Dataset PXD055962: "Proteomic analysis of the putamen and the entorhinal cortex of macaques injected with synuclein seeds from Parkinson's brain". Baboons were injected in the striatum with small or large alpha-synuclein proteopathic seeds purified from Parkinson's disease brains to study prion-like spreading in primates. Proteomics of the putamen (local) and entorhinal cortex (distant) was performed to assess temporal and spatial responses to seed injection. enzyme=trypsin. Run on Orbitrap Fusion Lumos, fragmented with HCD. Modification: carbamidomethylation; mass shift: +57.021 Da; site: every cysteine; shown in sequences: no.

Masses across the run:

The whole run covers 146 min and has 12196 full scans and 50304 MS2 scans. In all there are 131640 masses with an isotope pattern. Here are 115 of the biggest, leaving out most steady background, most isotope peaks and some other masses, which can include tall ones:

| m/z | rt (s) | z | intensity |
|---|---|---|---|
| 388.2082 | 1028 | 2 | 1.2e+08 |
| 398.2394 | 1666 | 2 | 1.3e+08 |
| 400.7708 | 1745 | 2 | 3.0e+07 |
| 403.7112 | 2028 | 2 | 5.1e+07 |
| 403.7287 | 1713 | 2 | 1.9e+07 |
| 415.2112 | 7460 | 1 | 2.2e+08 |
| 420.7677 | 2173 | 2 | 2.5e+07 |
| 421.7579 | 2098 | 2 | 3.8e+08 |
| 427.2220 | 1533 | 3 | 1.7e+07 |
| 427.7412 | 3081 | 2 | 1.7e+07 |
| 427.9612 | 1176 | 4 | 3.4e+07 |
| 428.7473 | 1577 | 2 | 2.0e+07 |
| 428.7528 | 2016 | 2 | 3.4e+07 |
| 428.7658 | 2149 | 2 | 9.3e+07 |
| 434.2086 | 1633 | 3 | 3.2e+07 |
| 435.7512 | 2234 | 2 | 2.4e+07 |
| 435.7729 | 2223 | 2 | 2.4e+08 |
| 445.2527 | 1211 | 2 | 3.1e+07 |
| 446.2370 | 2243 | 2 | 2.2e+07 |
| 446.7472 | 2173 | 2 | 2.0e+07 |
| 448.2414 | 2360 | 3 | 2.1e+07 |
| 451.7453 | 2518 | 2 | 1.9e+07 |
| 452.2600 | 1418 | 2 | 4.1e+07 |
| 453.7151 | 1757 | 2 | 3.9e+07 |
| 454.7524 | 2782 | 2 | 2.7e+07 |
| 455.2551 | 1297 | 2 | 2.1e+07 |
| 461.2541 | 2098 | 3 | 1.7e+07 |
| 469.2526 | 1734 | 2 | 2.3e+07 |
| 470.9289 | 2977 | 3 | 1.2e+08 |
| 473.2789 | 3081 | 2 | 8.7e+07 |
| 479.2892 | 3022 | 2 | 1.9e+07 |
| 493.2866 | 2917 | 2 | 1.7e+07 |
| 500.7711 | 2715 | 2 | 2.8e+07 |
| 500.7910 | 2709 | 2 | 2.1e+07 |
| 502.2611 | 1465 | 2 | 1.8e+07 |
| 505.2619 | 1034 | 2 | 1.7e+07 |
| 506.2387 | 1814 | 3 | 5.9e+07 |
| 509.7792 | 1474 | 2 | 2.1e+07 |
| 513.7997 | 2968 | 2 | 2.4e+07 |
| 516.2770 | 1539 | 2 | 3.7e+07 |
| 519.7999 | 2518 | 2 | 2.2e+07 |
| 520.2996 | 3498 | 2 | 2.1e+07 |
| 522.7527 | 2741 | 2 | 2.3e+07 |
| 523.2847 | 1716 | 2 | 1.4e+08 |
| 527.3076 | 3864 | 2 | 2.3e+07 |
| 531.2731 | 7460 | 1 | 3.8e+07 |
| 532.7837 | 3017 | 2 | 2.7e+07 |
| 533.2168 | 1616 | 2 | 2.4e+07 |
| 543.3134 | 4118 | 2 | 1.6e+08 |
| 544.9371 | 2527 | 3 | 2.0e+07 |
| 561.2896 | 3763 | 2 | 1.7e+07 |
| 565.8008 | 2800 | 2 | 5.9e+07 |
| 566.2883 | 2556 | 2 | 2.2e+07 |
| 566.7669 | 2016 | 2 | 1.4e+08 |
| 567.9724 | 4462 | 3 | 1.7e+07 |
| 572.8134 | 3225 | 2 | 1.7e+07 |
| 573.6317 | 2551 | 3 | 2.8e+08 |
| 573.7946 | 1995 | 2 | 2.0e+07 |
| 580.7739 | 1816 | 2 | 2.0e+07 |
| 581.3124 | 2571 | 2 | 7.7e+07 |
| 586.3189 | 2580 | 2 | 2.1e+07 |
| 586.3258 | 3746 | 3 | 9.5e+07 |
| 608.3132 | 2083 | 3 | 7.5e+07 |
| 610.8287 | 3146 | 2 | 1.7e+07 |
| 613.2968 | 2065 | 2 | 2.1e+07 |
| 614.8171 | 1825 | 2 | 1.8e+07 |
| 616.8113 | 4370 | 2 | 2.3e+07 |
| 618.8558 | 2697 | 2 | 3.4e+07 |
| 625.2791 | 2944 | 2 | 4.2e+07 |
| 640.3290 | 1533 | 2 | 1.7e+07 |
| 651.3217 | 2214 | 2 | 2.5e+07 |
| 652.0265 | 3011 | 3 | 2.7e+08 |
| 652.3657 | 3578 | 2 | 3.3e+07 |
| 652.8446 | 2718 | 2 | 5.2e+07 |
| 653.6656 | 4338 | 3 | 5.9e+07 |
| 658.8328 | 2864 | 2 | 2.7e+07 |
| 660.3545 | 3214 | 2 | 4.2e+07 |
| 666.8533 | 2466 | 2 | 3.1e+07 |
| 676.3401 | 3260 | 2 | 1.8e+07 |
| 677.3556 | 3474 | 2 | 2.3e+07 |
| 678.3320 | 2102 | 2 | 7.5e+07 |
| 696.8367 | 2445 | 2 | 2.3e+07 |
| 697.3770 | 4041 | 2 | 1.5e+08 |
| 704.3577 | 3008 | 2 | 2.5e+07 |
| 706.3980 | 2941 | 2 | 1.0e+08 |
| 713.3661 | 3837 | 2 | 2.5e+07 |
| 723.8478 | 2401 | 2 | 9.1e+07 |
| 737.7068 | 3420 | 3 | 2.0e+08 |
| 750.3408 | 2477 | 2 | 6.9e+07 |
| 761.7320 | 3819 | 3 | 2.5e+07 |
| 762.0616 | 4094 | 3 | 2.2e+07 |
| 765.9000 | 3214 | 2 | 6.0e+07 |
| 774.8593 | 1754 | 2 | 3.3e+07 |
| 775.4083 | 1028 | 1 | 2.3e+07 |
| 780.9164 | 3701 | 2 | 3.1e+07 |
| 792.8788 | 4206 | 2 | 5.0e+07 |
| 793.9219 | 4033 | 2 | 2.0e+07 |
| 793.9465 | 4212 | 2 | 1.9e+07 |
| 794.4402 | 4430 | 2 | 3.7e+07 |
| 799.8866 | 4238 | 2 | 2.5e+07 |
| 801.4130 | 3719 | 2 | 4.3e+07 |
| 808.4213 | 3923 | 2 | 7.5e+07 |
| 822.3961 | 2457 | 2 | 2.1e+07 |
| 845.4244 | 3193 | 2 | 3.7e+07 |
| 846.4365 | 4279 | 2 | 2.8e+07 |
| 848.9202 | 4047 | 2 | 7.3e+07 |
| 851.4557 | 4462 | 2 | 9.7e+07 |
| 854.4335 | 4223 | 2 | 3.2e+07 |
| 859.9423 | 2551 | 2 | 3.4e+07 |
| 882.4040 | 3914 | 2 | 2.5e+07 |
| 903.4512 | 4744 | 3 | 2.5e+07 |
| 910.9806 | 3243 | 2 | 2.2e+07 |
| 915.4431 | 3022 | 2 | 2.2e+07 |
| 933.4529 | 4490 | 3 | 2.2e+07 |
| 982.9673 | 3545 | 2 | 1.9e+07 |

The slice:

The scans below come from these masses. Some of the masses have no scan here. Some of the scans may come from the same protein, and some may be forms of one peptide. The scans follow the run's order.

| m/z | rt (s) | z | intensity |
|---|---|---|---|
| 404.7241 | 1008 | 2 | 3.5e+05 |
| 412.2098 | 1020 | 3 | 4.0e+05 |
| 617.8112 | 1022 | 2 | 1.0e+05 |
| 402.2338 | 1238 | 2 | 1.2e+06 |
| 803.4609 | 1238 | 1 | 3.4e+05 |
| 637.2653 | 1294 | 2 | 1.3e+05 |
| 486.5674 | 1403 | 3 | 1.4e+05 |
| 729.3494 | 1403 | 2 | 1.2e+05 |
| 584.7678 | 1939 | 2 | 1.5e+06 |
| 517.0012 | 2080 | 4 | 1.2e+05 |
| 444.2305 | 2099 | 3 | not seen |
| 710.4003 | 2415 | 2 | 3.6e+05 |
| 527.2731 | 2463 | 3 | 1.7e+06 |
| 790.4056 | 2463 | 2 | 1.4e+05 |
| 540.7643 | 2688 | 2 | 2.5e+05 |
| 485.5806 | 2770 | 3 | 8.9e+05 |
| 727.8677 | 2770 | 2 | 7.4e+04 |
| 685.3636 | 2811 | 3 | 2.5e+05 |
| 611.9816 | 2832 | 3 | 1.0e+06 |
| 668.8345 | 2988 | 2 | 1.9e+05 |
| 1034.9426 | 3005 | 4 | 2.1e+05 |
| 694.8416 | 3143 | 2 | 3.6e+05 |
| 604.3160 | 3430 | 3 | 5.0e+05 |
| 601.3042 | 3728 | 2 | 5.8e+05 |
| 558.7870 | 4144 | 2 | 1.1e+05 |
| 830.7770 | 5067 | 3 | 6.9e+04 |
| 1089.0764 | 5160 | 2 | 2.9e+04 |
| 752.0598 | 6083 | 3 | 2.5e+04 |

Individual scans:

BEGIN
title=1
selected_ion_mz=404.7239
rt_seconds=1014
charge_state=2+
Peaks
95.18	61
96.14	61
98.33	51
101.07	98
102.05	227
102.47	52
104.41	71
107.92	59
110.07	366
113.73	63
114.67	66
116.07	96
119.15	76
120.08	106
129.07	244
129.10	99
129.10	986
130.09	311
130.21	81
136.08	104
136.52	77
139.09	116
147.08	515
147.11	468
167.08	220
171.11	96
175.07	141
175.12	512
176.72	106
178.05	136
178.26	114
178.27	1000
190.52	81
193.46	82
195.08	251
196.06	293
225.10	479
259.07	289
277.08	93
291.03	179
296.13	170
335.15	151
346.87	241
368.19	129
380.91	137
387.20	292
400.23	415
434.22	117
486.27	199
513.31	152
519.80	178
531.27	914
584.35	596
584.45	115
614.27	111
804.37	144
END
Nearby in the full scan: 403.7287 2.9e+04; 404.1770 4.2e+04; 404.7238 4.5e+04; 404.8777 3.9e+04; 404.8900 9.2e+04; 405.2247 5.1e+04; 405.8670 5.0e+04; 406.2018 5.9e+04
Peaks accounted for: 175.12 [y1+ +R] | 400.23 [y4+ +PGA] | 513.31 [y5+ +L] | 584.35 [y6+ +A] | 225.10 [b2+ +SH] | 296.13 [b3+ +A] | 110.07 [imm(H)]
Best match: SHALPGAR - fairly confident
Source protein: Protein bassoon (A0A096NDF4, Papio anubis)

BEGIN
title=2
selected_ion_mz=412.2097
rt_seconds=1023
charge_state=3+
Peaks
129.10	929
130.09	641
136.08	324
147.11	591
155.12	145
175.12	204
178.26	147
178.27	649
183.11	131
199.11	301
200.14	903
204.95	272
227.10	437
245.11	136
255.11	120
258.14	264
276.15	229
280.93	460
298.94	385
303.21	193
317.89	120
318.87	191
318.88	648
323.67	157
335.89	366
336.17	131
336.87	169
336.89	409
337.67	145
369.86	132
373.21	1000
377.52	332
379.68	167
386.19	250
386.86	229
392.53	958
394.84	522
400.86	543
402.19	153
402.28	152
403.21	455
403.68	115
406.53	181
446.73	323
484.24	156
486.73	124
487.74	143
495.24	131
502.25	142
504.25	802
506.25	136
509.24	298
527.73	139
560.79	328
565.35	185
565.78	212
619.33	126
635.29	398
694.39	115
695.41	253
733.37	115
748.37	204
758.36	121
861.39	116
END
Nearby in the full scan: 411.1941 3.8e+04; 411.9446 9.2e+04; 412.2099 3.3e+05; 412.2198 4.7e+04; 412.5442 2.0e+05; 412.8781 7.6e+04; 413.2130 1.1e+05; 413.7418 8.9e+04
Peaks accounted for: 147.11 [y1+ +K] | 276.15 [y2+ +E] | 373.21 [y3+ +P] | 502.25 [y4+ +E] | 446.73 [y7++ +RPH] | 504.25 [y8++ +D] | 560.79 [y9++ +L] | 733.37 [b6+] | 129.10 [y1-H2O+] | 130.09 [y1-NH3+] | 258.14 [y2-H2O+] | 484.24 [y4-H2O+] | 495.24 [y8-H2O++] | 200.14 [a2+] | 406.53 [p-NH3+++] | 506.25 [DRPH internal]
Best match: NLDRPHEPEK - confident
Source protein: Wiskott-Aldrich syndrome protein family member (WASF1, A0A096NQI7, Papio anubis)

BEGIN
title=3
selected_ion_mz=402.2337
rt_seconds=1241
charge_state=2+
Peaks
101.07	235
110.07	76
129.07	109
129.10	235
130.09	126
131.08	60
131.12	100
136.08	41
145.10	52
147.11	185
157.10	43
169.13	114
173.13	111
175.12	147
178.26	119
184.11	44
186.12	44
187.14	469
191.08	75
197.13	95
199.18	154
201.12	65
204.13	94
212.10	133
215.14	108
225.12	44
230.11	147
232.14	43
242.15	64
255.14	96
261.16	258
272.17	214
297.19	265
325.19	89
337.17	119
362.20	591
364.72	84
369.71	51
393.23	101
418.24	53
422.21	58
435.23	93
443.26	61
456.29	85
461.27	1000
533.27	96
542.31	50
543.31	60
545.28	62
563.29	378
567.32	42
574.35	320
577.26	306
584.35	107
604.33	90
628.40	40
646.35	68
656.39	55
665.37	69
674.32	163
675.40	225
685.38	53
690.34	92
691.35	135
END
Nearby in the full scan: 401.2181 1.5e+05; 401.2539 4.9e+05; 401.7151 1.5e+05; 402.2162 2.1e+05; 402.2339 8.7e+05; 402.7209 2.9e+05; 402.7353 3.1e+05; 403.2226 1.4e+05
Peaks accounted for: 147.11 [y1+ +K] | 204.13 [y2+ +G] | 261.16 [y3+ +G] | 362.20 [y4+ +T] | 461.27 [y5+ +V] | 574.35 [y6+ +I] | 675.40 [y7+ +T] | 129.07 [b2+ +GA] | 230.11 [b3+ +T] | 543.31 [b6+ +IVT] | 129.10 [y1-H2O+] | 130.09 [y1-NH3+] | 186.12 [y2-H2O+] | 443.26 [y5-H2O+] | 364.72 [y8-H2O++] | 212.10 [b3-H2O+] | 325.19 [b4-H2O+] | 101.07 [a2+] | 393.23 [p-H2O++] | 173.13 [VT-CO internal] | 187.14 [TI-CO internal] | 197.13 [TI-H2O internal] | 201.12 [VT internal] | 215.14 [TI internal]
Best match: GATIVTGGK - confident
Source protein: Succinate-semialdehyde dehydrogenase (ALDH5A1, A0A096NLC1, Papio anubis)

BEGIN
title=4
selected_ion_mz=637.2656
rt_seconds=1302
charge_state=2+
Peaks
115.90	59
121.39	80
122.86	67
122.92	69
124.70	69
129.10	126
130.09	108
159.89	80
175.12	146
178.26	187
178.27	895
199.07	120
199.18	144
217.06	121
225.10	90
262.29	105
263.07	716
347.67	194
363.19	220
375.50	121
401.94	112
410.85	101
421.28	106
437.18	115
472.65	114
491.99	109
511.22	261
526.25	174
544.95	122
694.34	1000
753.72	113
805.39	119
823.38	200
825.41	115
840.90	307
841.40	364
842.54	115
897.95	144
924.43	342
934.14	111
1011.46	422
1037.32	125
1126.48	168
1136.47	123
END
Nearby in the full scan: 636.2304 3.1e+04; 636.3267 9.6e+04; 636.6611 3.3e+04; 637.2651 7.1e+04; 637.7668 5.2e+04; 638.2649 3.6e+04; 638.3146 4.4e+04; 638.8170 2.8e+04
Peaks accounted for: -
Best match: no peptide assigned

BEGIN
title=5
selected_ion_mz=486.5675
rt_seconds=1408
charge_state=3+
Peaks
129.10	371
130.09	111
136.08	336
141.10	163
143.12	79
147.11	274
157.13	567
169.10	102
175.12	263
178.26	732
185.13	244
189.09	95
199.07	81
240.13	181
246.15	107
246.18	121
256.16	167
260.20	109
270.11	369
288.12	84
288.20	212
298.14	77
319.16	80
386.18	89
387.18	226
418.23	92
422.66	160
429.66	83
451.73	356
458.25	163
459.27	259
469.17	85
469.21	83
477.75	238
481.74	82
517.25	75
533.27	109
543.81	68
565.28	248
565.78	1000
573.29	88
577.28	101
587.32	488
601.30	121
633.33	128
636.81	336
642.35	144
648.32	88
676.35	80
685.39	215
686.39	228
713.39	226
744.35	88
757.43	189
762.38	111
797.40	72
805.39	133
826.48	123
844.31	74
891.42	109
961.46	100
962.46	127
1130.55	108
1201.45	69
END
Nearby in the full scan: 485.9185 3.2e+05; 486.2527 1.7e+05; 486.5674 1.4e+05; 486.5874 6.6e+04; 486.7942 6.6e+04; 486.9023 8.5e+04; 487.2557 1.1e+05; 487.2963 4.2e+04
Peaks accounted for: 147.11 [y1+ +K] | 319.16 [y3+ +GD] | 418.23 [y4+ +V] | 648.32 [y6+ +TE] | 533.27 [b5+] | 129.10 [y1-H2O+] | 130.09 [y1-NH3+] | 744.35 [y7-H2O+] | 136.08 [imm(Y)]
Best match: KYSPGYNTEVGDK - fairly confident
Source protein: NADH dehydrogenase [ubiquinone] 1 alpha subcomplex subunit 10, mitochondrial (NDUFA10, A0A096NPA4, Papio anubis)

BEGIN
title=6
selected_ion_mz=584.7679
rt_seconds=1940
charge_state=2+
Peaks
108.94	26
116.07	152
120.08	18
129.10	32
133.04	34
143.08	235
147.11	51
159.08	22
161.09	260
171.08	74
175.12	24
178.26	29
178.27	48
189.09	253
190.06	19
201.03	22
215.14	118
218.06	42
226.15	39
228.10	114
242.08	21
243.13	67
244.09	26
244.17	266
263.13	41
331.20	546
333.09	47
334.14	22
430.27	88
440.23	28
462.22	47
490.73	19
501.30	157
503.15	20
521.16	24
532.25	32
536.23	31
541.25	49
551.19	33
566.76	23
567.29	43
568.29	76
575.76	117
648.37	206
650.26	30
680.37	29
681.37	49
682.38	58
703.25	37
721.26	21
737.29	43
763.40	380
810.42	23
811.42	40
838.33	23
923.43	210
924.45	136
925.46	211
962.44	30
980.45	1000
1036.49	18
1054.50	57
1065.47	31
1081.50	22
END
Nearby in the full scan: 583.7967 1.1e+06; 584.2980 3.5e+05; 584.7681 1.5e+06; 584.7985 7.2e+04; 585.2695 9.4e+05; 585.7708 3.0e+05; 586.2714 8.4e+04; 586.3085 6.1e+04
Peaks accounted for: 147.11 [y1+ +K] | 244.17 [y2+ +P] | 331.20 [y3+ +S] | 430.27 [y4+ +V] | 501.30 [y5+ +A] | 648.37 [y6+ +F] | 763.40 [y7+ +D] | 923.43 [y8+ +C] | 462.22 [y8++] | 980.45 [y9+ +G] | 490.73 [y9++] | 1081.50 [y10+ +T] | 541.25 [y10++] | 189.09 [b2+ +ST] | 521.16 [b5+ +GCD] | 838.33 [b8+ +FAV] | 129.10 [y1-H2O+] | 226.15 [y2-H2O+] | 962.44 [y9-H2O+] | 532.25 [y10-H2O++] | 171.08 [b2-H2O+] | 228.10 [b3-H2O+] | 503.15 [b5-H2O+] | 721.26 [b7-H2O+] | 161.09 [a2+] | 575.76 [p-H2O++] | 159.08 [TG internal] | 190.06 [GC-CO internal] | 218.06 [GC internal] | 333.09 [GCD internal] | 334.14 [DFA internal] | 120.08 [imm(F)] | 133.04 [imm(C(cam))]
Best match: STGCDFAVSPK - confident
Source protein: Succinyl-CoA:3-ketoacid-coenzyme A transferase (A0A096MW68, Papio anubis)

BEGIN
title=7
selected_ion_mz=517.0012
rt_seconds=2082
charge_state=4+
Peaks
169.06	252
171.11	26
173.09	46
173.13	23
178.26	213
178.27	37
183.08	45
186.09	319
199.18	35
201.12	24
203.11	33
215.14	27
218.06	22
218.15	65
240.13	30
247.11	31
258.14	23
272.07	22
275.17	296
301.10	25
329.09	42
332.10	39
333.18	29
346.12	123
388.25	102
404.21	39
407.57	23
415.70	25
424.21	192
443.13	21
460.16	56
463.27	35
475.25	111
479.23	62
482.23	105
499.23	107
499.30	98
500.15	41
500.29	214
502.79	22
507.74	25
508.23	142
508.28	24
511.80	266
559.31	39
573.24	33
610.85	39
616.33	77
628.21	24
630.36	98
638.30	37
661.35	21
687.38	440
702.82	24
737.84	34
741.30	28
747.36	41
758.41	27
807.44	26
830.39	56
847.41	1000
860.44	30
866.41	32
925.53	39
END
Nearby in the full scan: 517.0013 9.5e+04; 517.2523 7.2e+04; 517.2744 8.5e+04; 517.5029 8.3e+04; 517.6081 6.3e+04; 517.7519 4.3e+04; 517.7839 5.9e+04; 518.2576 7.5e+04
Peaks accounted for: 333.18 [y3+ +GEK] | 404.21 [y4+ +A] | 475.25 [y5+ +A] | 661.35 [y7+ +SV] | 258.14 [b2+ +EK] | 638.30 [b11++] | 702.82 [b12++ +E] | 240.13 [b2-H2O+]
Best match: EKYPSHSFIGEESVAAGEK - fairly confident
Source protein: Inositol-1-monophosphatase (IMPA1, A0A8I5NT52, Papio anubis)

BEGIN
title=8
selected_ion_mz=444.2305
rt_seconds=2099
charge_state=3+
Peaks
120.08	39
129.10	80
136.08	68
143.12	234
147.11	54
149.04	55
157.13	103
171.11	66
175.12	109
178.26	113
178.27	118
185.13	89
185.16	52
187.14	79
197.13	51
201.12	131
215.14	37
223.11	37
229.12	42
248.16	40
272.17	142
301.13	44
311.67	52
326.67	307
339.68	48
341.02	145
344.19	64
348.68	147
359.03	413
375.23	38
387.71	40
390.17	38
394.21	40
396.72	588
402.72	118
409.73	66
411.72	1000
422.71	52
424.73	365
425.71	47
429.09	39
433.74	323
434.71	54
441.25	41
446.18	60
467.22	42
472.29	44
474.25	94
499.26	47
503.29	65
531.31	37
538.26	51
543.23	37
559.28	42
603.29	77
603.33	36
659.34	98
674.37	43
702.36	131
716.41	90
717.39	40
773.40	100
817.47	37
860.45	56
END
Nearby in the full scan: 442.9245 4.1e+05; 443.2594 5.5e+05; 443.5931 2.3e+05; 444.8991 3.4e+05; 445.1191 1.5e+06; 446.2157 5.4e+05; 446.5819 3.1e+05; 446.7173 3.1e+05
Peaks accounted for: 175.12 [y1+ +R] | 375.23 [y3+ +SI] | 503.29 [y4+ +Q] | 860.45 [y7+ +DLE] | 499.26 [y8++ +H] | 171.11 [b2+ +AV] | 143.12 [a2+] | 136.08 [imm(Y)]
Best match: AVYHDLEQSIR - leaning; RCEPIAMTVPR at M+1 - doubtful
The evidence is split between these peptides.
Source protein: Protein kinase C and casein kinase substrate in neurons 2 (PACSIN2, A0A096NKG3, Papio anubis), if the peptide is right

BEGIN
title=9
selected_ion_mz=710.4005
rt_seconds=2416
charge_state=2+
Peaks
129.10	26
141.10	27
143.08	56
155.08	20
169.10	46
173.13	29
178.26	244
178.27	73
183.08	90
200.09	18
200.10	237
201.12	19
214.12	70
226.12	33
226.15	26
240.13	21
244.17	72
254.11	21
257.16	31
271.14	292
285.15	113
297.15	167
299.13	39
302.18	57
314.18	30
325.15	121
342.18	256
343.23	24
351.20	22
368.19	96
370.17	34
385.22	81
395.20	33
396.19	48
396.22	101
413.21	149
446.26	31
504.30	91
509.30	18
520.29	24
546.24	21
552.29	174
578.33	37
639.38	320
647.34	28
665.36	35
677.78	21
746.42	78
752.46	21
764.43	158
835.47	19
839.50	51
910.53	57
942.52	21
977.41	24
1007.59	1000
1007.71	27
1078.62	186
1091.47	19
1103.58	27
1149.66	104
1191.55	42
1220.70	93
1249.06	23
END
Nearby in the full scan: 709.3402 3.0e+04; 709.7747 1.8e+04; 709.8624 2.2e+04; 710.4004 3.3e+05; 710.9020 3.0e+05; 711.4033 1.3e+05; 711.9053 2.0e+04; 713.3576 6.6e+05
Peaks accounted for: 244.17 [y2+ +PK] | 343.23 [y3+ +V] | 639.38 [y6+ +PAQ] | 752.46 [y7+ +I] | 839.50 [y8+ +S] | 910.53 [y9+ +A] | 1007.59 [y10+ +P] | 504.30 [y10++] | 1078.62 [y11+ +A] | 1149.66 [y12+ +A] | 1220.70 [y13+ +A] | 200.10 [b2+ +AQ] | 271.14 [b3+ +A] | 342.18 [b4+ +A] | 413.21 [b5+ +A] | 129.10 [y1-H2O+] | 226.15 [y2-H2O+] | 183.08 [b2-NH3+] | 254.11 [b3-NH3+] | 325.15 [b4-NH3+] | 395.20 [b5-H2O+] | 396.19 [b5-NH3+] | 314.18 [a4+] | 385.22 [a5+] | 141.10 [AP-CO internal] | 143.08 [AA internal] | 169.10 [AP internal] | 173.13 [SI-CO internal] | 201.12 [SI internal] | 214.12 [AAA internal] | 240.13 [AAP internal] | 297.15 [PAQ internal] | 396.22 [PAQV internal]
Best match: AQAAAPASIPAQVPK - confident
Source protein: 60S ribosomal protein L29 (A0A096NPY8, Papio anubis)

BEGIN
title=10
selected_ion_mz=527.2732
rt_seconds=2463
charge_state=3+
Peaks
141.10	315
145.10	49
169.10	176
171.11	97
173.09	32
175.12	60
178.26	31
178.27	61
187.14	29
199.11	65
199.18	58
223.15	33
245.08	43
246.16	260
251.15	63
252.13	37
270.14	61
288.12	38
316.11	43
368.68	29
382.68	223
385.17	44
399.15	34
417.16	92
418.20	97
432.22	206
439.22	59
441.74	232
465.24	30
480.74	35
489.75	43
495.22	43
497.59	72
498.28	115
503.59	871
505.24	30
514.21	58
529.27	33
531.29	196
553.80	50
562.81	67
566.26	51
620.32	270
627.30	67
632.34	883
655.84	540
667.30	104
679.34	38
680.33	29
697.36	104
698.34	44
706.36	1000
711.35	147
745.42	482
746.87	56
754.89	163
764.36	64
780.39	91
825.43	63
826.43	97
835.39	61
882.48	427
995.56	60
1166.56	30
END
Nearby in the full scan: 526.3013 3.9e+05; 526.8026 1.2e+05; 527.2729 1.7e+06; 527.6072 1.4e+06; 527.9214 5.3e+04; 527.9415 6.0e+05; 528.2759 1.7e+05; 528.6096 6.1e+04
Peaks accounted for: 175.12 [y1+ +R] | 246.16 [y2+ +A] | 432.22 [y4+ +GE] | 531.29 [y5+ +V] | 632.34 [y6+ +T] | 745.42 [y7+ +I] | 882.48 [y8+ +H] | 441.74 [y8++] | 995.56 [y9+ +I] | 498.28 [y9++] | 562.81 [y10++ +E] | 620.32 [y11++ +D] | 655.84 [y12++ +A] | 706.36 [y13++ +T] | 754.89 [y14++ +P] | 503.59 [y14+++] | 169.10 [b2+ +AP] | 270.14 [b3+ +T] | 698.34 [b7+] | 835.39 [b8+ +H] | 418.20 [b8++] | 553.80 [y10-H2O++] | 697.36 [y13-H2O++] | 252.13 [b3-H2O+] | 141.10 [a2+] | 145.10 [TA-CO internal] | 171.11 [PT-CO internal] | 173.09 [TA internal] | 199.11 [PT internal] | 223.15 [IH-CO internal] | 245.08 [DE internal] | 251.15 [IH internal] | 288.12 [TAD internal] | 316.11 [ADE internal] | 385.17 [PTAD internal] | 417.16 [TADE internal] | 495.22 [DEIH internal] | 514.21 [PTADE internal] | 627.30 [PTADEI internal]
Best match: APTADEIHITVGEAR - confident
Source protein: Protein kinase C (PRKCG, A0A0A0MVI8, Papio anubis)

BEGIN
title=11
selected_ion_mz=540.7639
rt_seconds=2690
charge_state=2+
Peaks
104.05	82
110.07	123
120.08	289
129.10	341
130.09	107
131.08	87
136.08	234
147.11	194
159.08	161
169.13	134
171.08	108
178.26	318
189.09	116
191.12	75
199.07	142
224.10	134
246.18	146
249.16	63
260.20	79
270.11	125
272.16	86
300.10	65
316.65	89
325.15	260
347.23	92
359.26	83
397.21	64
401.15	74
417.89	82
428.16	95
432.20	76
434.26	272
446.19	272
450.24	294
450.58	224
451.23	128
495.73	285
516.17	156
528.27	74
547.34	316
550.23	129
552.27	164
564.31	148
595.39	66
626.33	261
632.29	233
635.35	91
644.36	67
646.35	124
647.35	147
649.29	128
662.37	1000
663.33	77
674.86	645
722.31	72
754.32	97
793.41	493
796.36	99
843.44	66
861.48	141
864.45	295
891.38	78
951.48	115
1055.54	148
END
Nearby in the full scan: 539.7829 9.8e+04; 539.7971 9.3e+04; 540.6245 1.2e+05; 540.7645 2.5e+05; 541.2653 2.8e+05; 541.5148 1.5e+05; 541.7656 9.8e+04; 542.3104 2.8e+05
Peaks accounted for: 147.11 [y1+ +K] | 260.20 [y2+ +L] | 347.23 [y3+ +S] | 434.26 [y4+ +S] | 547.34 [y5+ +L] | 662.37 [y6+ +D] | 793.41 [y7+ +M] | 397.21 [y7++] | 864.45 [y8+ +A] | 951.48 [y9+ +S] | 129.10 [y1-H2O+] | 130.09 [y1-NH3+] | 644.36 [y6-H2O+] | 199.07 [b2-H2O+] | 270.11 [b3-H2O+] | 401.15 [b4-H2O+] | 516.17 [b5-H2O+] | 189.09 [a2+] | 104.05 [imm(M)]
Best match: ESAMDLSSLK - confident
Source protein: Protein bassoon (A0A096NDF4, Papio anubis)

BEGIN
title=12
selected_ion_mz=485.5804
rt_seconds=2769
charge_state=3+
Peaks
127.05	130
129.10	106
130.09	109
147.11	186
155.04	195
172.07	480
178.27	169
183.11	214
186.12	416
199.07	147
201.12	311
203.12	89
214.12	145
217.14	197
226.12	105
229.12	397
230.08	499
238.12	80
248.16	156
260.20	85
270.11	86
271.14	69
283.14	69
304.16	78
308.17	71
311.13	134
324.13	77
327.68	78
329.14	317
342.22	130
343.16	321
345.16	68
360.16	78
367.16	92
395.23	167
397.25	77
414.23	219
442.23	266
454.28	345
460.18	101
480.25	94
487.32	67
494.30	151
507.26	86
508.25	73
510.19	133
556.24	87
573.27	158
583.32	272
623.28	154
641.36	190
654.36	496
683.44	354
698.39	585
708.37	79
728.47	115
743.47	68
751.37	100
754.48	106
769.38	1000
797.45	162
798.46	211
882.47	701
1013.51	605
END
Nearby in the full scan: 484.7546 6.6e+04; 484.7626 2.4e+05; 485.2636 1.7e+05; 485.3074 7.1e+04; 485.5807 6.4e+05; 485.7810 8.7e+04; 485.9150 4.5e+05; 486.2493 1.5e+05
Peaks accounted for: 147.11 [y1+ +K] | 260.20 [y2+ +I] | 397.25 [y3+ +H] | 454.28 [y4+ +G] | 583.32 [y5+ +E] | 654.36 [y6+ +A] | 327.68 [y6++] | 769.38 [y7+ +D] | 882.47 [y8+ +L] | 1013.51 [y9+ +M] | 507.26 [y9++] | 229.12 [b2+ +LD] | 343.16 [b3+ +N] | 442.23 [b4+ +V] | 573.27 [b5+ +M] | 129.10 [y1-H2O+] | 130.09 [y1-NH3+] | 751.37 [y7-H2O+] | 556.24 [b5-NH3+] | 201.12 [a2+] | 414.23 [a4+] | 186.12 [NV-CO internal] | 214.12 [NV internal] | 230.08 [DN internal] | 308.17 [GHI internal] | 324.13 [EGH internal] | 329.14 [DNV internal] | 345.16 [NVM internal] | 360.16 [MLD internal] | 460.18 [DNVM internal]
Best match: LDNVMLDAEGHIK - confident
Source protein: Protein kinase C (PRKCG, A0A0A0MVI8, Papio anubis)
Looks chimeric with: GNVGFVFTK (2+, m/z 484.76): 172.07 [b2+] | 248.16 [y2+] | 271.14 [b3+] | 395.23 [y3+] | 494.30 [y4+] | 641.36 [y5+] | 698.39 [y6+] | 797.45 [y7+]

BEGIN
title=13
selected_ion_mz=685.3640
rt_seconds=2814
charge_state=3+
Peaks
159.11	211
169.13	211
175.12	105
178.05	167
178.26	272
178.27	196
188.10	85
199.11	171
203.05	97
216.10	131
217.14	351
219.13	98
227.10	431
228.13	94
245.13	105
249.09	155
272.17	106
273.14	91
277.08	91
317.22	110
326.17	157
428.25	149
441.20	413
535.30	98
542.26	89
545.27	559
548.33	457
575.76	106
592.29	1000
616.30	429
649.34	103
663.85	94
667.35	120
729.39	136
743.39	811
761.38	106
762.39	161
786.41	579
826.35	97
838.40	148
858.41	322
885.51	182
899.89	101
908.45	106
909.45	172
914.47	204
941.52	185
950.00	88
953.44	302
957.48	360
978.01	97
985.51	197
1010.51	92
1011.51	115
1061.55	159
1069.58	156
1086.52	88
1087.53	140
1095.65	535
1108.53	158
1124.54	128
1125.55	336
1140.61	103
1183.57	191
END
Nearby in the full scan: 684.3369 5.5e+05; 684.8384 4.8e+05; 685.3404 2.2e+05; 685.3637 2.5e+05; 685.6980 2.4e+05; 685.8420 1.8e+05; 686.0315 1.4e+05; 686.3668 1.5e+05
Peaks accounted for: 175.12 [y1+ +R] | 545.27 [y5+] | 273.14 [y5++] | 616.30 [y6+ +A] | 729.39 [y7+ +L] | 786.41 [y8+ +G] | 914.47 [y9+ +Q] | 985.51 [y10+ +A] | 978.01 [y19++] | 941.52 [b9+] | 1069.58 [b10+ +Q] | 535.30 [b10++] | 1140.61 [b11+ +A] | 216.10 [y4-NH3++]
Best match: VGSSMRPLLQAQGLAPSGER - fairly confident
Source protein: Protein bassoon (A0A096NDF4, Papio anubis)

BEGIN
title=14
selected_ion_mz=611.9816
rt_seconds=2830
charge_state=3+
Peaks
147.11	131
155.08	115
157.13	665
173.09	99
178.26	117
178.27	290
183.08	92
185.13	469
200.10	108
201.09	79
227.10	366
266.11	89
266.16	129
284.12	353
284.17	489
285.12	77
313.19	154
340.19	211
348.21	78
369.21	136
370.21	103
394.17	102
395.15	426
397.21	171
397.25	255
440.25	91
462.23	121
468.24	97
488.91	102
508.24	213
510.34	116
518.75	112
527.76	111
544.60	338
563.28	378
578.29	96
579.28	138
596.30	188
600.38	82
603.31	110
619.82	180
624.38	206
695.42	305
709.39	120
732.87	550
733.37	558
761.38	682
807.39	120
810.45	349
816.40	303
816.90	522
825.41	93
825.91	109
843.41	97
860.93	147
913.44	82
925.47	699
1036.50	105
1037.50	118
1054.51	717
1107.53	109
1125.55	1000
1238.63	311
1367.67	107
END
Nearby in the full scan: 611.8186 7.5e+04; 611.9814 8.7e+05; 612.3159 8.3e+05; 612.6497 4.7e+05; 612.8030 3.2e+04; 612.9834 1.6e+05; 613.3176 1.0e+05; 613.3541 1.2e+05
Peaks accounted for: 147.11 [y1+ +K] | 284.17 [y2+ +H] | 397.25 [y3+ +L] | 510.34 [y4+ +L] | 624.38 [y5+ +N] | 695.42 [y6+ +A] | 348.21 [y6++] | 810.45 [y7+ +D] | 925.47 [y8+ +D] | 1054.51 [y9+ +E] | 527.76 [y9++] | 1125.55 [y10+ +A] | 563.28 [y10++] | 1238.63 [y11+ +L] | 619.82 [y11++] | 1367.67 [y12+ +E] | 732.87 [y13++ +P] | 761.38 [y14++ +G] | 825.41 [y15++ +Q] | 860.93 [y16++ +A] | 185.13 [b2+ +LA] | 313.19 [b3+ +Q] | 370.21 [b4+ +G] | 596.30 [b6+ +PE] | 709.39 [b7+ +L] | 266.16 [y2-H2O+] | 1036.50 [y9-H2O+] | 518.75 [y9-H2O++] | 1107.53 [y10-H2O+] | 816.40 [y15-H2O++] | 816.90 [y15-NH3++] | 578.29 [b6-H2O+] | 579.28 [b6-NH3+] | 157.13 [a2+] | 155.08 [GP internal] | 173.09 [AE-CO internal] | 183.08 [AE-H2O internal] | 200.10 [AQ internal] | 201.09 [AE internal] | 227.10 [PE internal] | 266.11 [GPE-H2O internal] | 284.12 [GPE internal] | 340.19 [PEL internal] | 397.21 [GPEL internal] | 733.37 [y13++ isotope] | 825.91 [y15++ isotope] | 1037.50 [y9-H2O+ isotope]
Best match: LAQGPELAEDDANLLHK - confident
Source protein: Wiskott-Aldrich syndrome protein family member (WASF1, A0A096NQI7, Papio anubis)

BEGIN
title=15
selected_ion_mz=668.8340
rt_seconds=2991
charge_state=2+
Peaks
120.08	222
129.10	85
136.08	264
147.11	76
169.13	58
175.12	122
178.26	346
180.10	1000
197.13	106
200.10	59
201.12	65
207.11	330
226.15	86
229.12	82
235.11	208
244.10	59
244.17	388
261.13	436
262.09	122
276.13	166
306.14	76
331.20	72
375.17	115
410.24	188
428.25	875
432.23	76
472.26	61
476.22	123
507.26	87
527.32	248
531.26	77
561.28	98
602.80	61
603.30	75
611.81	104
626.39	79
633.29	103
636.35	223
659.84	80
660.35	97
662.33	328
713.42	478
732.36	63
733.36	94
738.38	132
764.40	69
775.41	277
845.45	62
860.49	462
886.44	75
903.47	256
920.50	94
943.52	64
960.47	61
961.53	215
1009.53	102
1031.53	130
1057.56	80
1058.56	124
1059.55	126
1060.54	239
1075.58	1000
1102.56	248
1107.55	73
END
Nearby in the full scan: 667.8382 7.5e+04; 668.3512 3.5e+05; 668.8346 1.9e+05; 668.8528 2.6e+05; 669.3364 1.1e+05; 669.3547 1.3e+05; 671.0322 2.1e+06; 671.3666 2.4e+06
Peaks accounted for: 175.12 [y1+ +R] | 432.23 [y3+ +WA] | 561.28 [y4+ +E] | 662.33 [y5+ +T] | 775.41 [y6+ +L] | 903.47 [y7+ +Q] | 1031.53 [y8+ +Q] | 1102.56 [y9+ +A] | 235.11 [b2+ +AY] | 306.14 [b3+ +A] | 886.44 [y7-NH3+] | 507.26 [y8-H2O++] | 207.11 [a2+] | 136.08 [imm(Y)]
Best match: AYAQQLTEWAR - confident
Source protein: Protein kinase C and casein kinase substrate in neurons 2 (PACSIN2, A0A096NKG3, Papio anubis)
Looks chimeric with: IM[+15.9949]NTFSVVPSPK (2+, m/z 668.35): 147.11 [y1+] | 244.17 [y2+] | 261.13 [b2+] | 331.20 [y3+] | 375.17 [b3+] | 428.25 [y4+] | 476.22 [b4+] | 527.32 [y5+] | 626.39 [y6+] | 713.42 [y7+] | 860.49 [y8+] | 961.53 [y9+] | 1075.58 [y10+]

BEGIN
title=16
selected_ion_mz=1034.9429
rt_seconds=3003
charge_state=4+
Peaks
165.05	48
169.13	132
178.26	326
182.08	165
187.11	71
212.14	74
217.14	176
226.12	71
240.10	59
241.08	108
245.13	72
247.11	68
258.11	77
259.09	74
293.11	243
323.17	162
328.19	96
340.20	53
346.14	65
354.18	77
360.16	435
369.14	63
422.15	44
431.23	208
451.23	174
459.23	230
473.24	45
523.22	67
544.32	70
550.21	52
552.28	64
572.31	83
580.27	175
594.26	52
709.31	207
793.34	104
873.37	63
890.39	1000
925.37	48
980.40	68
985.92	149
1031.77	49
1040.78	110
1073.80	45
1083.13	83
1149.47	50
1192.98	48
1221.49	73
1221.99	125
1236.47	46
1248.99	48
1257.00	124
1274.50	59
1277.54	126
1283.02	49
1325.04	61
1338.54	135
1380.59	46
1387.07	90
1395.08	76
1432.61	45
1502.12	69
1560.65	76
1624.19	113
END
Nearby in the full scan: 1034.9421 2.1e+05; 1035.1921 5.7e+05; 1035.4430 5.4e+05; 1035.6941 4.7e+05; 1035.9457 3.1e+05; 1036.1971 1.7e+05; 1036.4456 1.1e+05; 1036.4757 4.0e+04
Peaks accounted for: 182.08 [y1+ +Y] | 793.34 [y6+] | 890.39 [y7+ +P] | 245.13 [b2+ +LM] | 360.16 [b3+ +D] | 459.23 [b4+ +V] | 572.31 [b5+ +L] | 709.31 [b12++] | 985.92 [b17++] | 1624.19 [b28++] | 1083.13 [b28+++] | 293.11 [y2-H2O+] | 422.15 [y3-H2O+] | 550.21 [y4-H2O+] | 873.37 [y7-NH3+] | 217.14 [a2+] | 431.23 [a4+] | 544.32 [a5+] | 226.12 [QP internal] | 240.10 [EQ-H2O internal] | 241.08 [EE-H2O internal] | 258.11 [EQ internal] | 259.09 [EE internal] | 323.17 [QPP internal] | 328.19 [DVL internal] | 346.14 [MDV internal] | 354.18 [QQP internal] | 451.23 [QQPP internal] | 523.22 [HEQQ internal] | 580.27 [PPQQE internal]
Best match: LMDVLYASEEHEGHTEEPEAEEQAHEQQPPQQEEY - fairly confident
Source protein: Microtubule-associated protein RP/EB family member 2 (MAPRE2, A0A8I5N022, Papio anubis)

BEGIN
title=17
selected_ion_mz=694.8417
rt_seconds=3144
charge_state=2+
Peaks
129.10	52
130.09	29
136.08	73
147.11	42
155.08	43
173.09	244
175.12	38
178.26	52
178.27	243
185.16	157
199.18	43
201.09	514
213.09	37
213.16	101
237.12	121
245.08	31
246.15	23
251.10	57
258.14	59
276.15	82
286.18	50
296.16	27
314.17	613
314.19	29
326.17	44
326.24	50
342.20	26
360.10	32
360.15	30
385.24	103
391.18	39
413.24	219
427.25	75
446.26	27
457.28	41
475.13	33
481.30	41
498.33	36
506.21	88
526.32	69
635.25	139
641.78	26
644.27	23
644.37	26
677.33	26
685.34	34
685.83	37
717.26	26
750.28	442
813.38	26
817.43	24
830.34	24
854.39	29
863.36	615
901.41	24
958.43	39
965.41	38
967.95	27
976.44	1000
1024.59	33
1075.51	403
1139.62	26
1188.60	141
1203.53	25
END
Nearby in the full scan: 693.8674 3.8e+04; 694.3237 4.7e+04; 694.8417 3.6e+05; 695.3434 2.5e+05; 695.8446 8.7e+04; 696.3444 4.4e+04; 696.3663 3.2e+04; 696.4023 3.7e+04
Peaks accounted for: 147.11 [y1+ +K] | 276.15 [y2+ +E] | 391.18 [y3+ +D] | 506.21 [y4+ +D] | 635.25 [y5+ +E] | 750.28 [y6+ +D] | 863.36 [y7+ +I] | 976.44 [y8+ +L] | 1075.51 [y9+ +V] | 1188.60 [y10+ +L] | 201.09 [b2+ +AE] | 314.17 [b3+ +L] | 413.24 [b4+ +V] | 526.32 [b5+ +L] | 129.10 [y1-H2O+] | 130.09 [y1-NH3+] | 258.14 [y2-H2O+] | 958.43 [y8-H2O+] | 296.16 [b3-H2O+] | 173.09 [a2+] | 286.18 [a3+] | 385.24 [a4+] | 498.33 [a5+] | 185.16 [LV-CO internal] | 213.16 [LV internal] | 245.08 [DE internal] | 326.24 [LVL internal] | 342.20 [ELV internal] | 360.10 [DED internal] | 475.13 [DEDD internal]
Best match: AELVLIDEDDEK - confident
Source protein: PALM2 and AKAP2 fusion (PALM2AKAP2, A0A8I5R5Q8, Papio anubis)

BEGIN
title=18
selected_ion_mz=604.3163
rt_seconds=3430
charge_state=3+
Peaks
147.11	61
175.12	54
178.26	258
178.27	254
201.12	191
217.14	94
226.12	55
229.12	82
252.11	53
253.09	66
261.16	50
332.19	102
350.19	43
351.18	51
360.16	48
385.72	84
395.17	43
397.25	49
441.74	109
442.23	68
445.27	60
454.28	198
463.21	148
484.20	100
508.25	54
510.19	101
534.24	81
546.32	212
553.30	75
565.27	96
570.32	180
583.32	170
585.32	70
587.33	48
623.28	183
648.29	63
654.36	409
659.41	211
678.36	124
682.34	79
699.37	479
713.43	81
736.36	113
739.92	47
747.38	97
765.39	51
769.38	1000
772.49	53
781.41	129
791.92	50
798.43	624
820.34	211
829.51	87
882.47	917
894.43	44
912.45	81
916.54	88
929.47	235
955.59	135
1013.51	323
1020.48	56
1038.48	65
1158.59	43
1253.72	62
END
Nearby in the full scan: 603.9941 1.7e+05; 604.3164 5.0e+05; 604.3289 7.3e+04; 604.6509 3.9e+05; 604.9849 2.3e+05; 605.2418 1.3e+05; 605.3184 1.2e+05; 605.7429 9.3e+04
Relative to scan 12, the neutral mass is about 356.21 Da heavier. The peaks in common include scan 12's y1+, y3+, y4+, y5+, y6+, y7+, y8+ and y9+. Shifted by that mass: scan 12's b2+ to 585.32 (b5+ here), b3+ to 699.37 (b6+ here), b4+ to 798.43 (b7+ here), b5+ to 929.47 (b8+ here).
Peaks accounted for: 147.11 [y1+ +K] | 397.25 [y3+ +HI] | 454.28 [y4+ +G] | 583.32 [y5+ +E] | 654.36 [y6+ +A] | 769.38 [y7+ +D] | 882.47 [y8+ +L] | 441.74 [y8++] | 1013.51 [y9+ +M] | 791.92 [y14++] | 229.12 [b2+ +DL] | 585.32 [b5+ +KLD] | 699.37 [b6+ +N] | 350.19 [b6++] | 798.43 [b7+ +V] | 929.47 [b8+ +M] | 682.34 [b6-NH3+] | 781.41 [b7-NH3+] | 912.45 [b8-NH3+] | 201.12 [a2+] | 360.16 [MLD internal] | 395.17 [AEGH internal]
Best match: DLKLDNVMLDAEGHIK - confident
Source protein: Protein kinase C (PRKCG, A0A0A0MVI8, Papio anubis)

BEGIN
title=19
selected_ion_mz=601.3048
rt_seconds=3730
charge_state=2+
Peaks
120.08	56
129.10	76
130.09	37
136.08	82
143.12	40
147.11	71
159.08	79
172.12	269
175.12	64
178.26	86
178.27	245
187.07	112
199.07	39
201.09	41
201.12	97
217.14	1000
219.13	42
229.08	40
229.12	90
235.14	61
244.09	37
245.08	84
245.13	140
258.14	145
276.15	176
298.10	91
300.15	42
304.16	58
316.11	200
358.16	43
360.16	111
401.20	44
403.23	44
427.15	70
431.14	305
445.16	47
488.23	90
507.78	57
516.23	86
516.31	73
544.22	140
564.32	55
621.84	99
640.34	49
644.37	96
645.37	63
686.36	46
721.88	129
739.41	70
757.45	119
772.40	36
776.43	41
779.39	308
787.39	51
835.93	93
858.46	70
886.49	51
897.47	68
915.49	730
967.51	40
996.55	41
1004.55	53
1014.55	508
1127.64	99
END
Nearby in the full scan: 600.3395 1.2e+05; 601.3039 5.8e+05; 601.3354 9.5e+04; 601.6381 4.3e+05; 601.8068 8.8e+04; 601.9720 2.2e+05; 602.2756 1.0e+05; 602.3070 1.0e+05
Peaks accounted for: 175.12 [y1+ +R] | 304.16 [y2+ +E] | 403.23 [y3+ +V] | 516.31 [y4+ +L] | 644.37 [y5+ +Q] | 757.45 [y6+ +L] | 229.08 [b2+ +[+42.0106]-AD] | 316.11 [b3+ +S] | 445.16 [b4+ +E] | 298.10 [b3-H2O+] | 427.15 [b4-H2O+] | 201.09 [a2+]
Best match: [+42.0106]-ADSELQLVER - fairly confident
Source protein: Adenine phosphoribosyltransferase (A0A096MNR2, Papio anubis)

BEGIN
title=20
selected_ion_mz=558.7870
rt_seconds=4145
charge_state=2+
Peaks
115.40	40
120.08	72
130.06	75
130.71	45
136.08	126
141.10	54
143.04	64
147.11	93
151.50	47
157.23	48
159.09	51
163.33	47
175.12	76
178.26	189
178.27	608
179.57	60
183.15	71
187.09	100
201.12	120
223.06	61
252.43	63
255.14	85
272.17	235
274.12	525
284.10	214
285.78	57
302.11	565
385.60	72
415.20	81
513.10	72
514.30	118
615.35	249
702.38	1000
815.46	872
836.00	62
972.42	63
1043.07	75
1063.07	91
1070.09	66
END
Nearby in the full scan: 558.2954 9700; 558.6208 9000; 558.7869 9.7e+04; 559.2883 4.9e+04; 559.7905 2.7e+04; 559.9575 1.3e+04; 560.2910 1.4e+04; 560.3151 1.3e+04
Peaks accounted for: 175.12 [y1+ +R] | 272.17 [y2+ +P] | 514.30 [y4+ +LE] | 615.35 [y5+ +T] | 702.38 [y6+ +S] | 815.46 [y7+ +L] | 302.11 [b2+ +DW] | 415.20 [b3+ +L] | 255.14 [y2-NH3+] | 284.10 [b2-H2O+] | 274.12 [a2+] | 201.12 [LS internal] | 159.09 [imm(W)]
Best match: DWLSTLEPR - confident
Source protein: Vacuolar protein sorting-associated protein 51 homolog (VPS51, A0A096N0J4, Papio anubis)

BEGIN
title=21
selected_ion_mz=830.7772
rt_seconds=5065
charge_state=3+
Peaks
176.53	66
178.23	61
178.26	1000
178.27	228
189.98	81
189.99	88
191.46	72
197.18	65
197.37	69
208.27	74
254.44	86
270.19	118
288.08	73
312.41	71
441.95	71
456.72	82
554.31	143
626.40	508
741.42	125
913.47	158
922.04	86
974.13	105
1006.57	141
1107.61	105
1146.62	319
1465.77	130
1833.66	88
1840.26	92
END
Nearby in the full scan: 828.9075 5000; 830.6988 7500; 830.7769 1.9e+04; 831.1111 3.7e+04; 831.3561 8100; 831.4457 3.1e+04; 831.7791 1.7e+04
Peaks accounted for: 626.40 [y6+] | 741.42 [y7+ +D] | 913.47 [y9+ +GD] | 270.19 [b2+ +LR] | 1006.57 [b10+] | 1107.61 [b11+ +T] | 554.31 [b11++] | 288.08 [GDD internal]
Best match: LRPGPGSLLDTIEDLGDDPALGLR - fairly confident
Source protein: Receptor expression-enhancing protein (REEP2, A0A096MZY9, Papio anubis)

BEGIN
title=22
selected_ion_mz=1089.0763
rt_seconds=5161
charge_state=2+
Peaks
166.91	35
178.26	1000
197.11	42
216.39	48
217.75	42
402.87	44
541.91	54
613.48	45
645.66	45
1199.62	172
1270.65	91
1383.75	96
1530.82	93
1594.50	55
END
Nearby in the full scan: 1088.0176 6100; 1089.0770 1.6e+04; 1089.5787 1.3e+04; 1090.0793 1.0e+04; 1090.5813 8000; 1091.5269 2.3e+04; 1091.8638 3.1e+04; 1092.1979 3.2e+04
Peaks accounted for: 1199.62 [y11+] | 1270.65 [y12+ +A] | 1383.75 [y13+ +L] | 1530.82 [y14+ +F]
Best match: YEQLLFLAPLSTTEEPLGR - tentative
Source protein: Arf-GAP with GTPase, ANK repeat and PH domain-containing protein 2 (AGAP2, A0A096NYF0, Papio anubis), if the peptide is right

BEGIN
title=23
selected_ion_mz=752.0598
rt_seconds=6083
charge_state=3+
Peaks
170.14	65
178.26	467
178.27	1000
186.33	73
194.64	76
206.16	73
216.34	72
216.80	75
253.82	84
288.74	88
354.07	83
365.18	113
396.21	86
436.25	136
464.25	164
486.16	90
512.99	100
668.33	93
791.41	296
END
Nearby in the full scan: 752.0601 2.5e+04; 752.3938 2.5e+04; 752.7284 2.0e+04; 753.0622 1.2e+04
Peaks accounted for: 791.41 [y7+] | 396.21 [y7++] | 668.33 [y11++] | 365.18 [b4+] | 464.25 [b5+ +V] | 436.25 [a5+]
Best match: [-17.0265]-QPVGVAAVITPWNFPSAM[+15.9949]ITR - tentative
Source protein: Succinate-semialdehyde dehydrogenase (ALDH5A1, A0A096NLC1, Papio anubis), if the peptide is right

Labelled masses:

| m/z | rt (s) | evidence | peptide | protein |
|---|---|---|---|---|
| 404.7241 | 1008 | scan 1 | SHALPGAR | Protein bassoon (A0A096NDF4) |
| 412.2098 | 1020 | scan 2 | NLDRPHEPEK | WASF1 |
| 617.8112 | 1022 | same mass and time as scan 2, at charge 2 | NLDRPHEPEK | WASF1 |
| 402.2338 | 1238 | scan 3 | GATIVTGGK | ALDH5A1 |
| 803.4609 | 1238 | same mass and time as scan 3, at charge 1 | GATIVTGGK | ALDH5A1 |
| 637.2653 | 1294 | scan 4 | unlabelled | - |
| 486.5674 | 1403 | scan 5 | KYSPGYNTEVGDK | NDUFA10 |
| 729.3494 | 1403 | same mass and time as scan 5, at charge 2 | KYSPGYNTEVGDK | NDUFA10 |
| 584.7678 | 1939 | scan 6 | STGCDFAVSPK | Succinyl-CoA:3-ketoacid-coenzyme A transferase (A0A096MW68) |
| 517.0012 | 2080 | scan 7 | EKYPSHSFIGEESVAAGEK | IMPA1 |
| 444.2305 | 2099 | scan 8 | AVYHDLEQSIR (uncertain) | PACSIN2, if the peptide is right |
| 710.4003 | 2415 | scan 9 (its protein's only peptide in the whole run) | AQAAAPASIPAQVPK | 60S ribosomal protein L29 (A0A096NPY8) (rests on one peptide) |
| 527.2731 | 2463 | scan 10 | APTADEIHITVGEAR | PRKCG |
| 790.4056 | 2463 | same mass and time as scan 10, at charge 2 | APTADEIHITVGEAR | PRKCG |
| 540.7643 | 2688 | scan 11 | ESAMDLSSLK | Protein bassoon (A0A096NDF4) |
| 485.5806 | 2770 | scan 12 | LDNVMLDAEGHIK | PRKCG |
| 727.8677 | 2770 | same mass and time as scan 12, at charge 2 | LDNVMLDAEGHIK | PRKCG |
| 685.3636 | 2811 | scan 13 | VGSSMRPLLQAQGLAPSGER | Protein bassoon (A0A096NDF4) |
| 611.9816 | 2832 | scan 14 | LAQGPELAEDDANLLHK | WASF1 |
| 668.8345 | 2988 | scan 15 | AYAQQLTEWAR | PACSIN2 |
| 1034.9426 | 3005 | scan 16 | LMDVLYASEEHEGHTEEPEAEEQAHEQQPPQQEEY | MAPRE2 |
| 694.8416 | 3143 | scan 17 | AELVLIDEDDEK | PALM2AKAP2 |
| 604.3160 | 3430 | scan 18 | DLKLDNVMLDAEGHIK | PRKCG |
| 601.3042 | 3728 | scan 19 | [+42.0106]-ADSELQLVER | Adenine phosphoribosyltransferase (A0A096MNR2) |
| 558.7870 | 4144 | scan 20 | DWLSTLEPR | VPS51 |
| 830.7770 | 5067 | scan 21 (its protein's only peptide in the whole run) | LRPGPGSLLDTIEDLGDDPALGLR | REEP2 (rests on one peptide) |
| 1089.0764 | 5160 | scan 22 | YEQLLFLAPLSTTEEPLGR (uncertain) | AGAP2, if the peptide is right |
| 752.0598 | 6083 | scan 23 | [-17.0265]-QPVGVAAVITPWNFPSAM[+15.9949]ITR (uncertain) | ALDH5A1, if the peptide is right |

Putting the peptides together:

- Scans 1, 11 and 13: 3 peptides of Protein bassoon (A0A096NDF4, Papio anubis). These scans cover residues 77-96, 1204-1211 and 1364-1373 of its 2248 residues.
- Scans 2 and 14: 2 peptides of Wiskott-Aldrich syndrome protein family member (WASF1, A0A096NQI7, Papio anubis). These scans cover residues 183-192 and 207-223 of its 559 residues.
- Scans 10, 12 and 18: 3 peptides of Protein kinase C (PRKCG, A0A0A0MVI8, Papio anubis). These scans cover residues 167-181 and 480-495 of its 697 residues.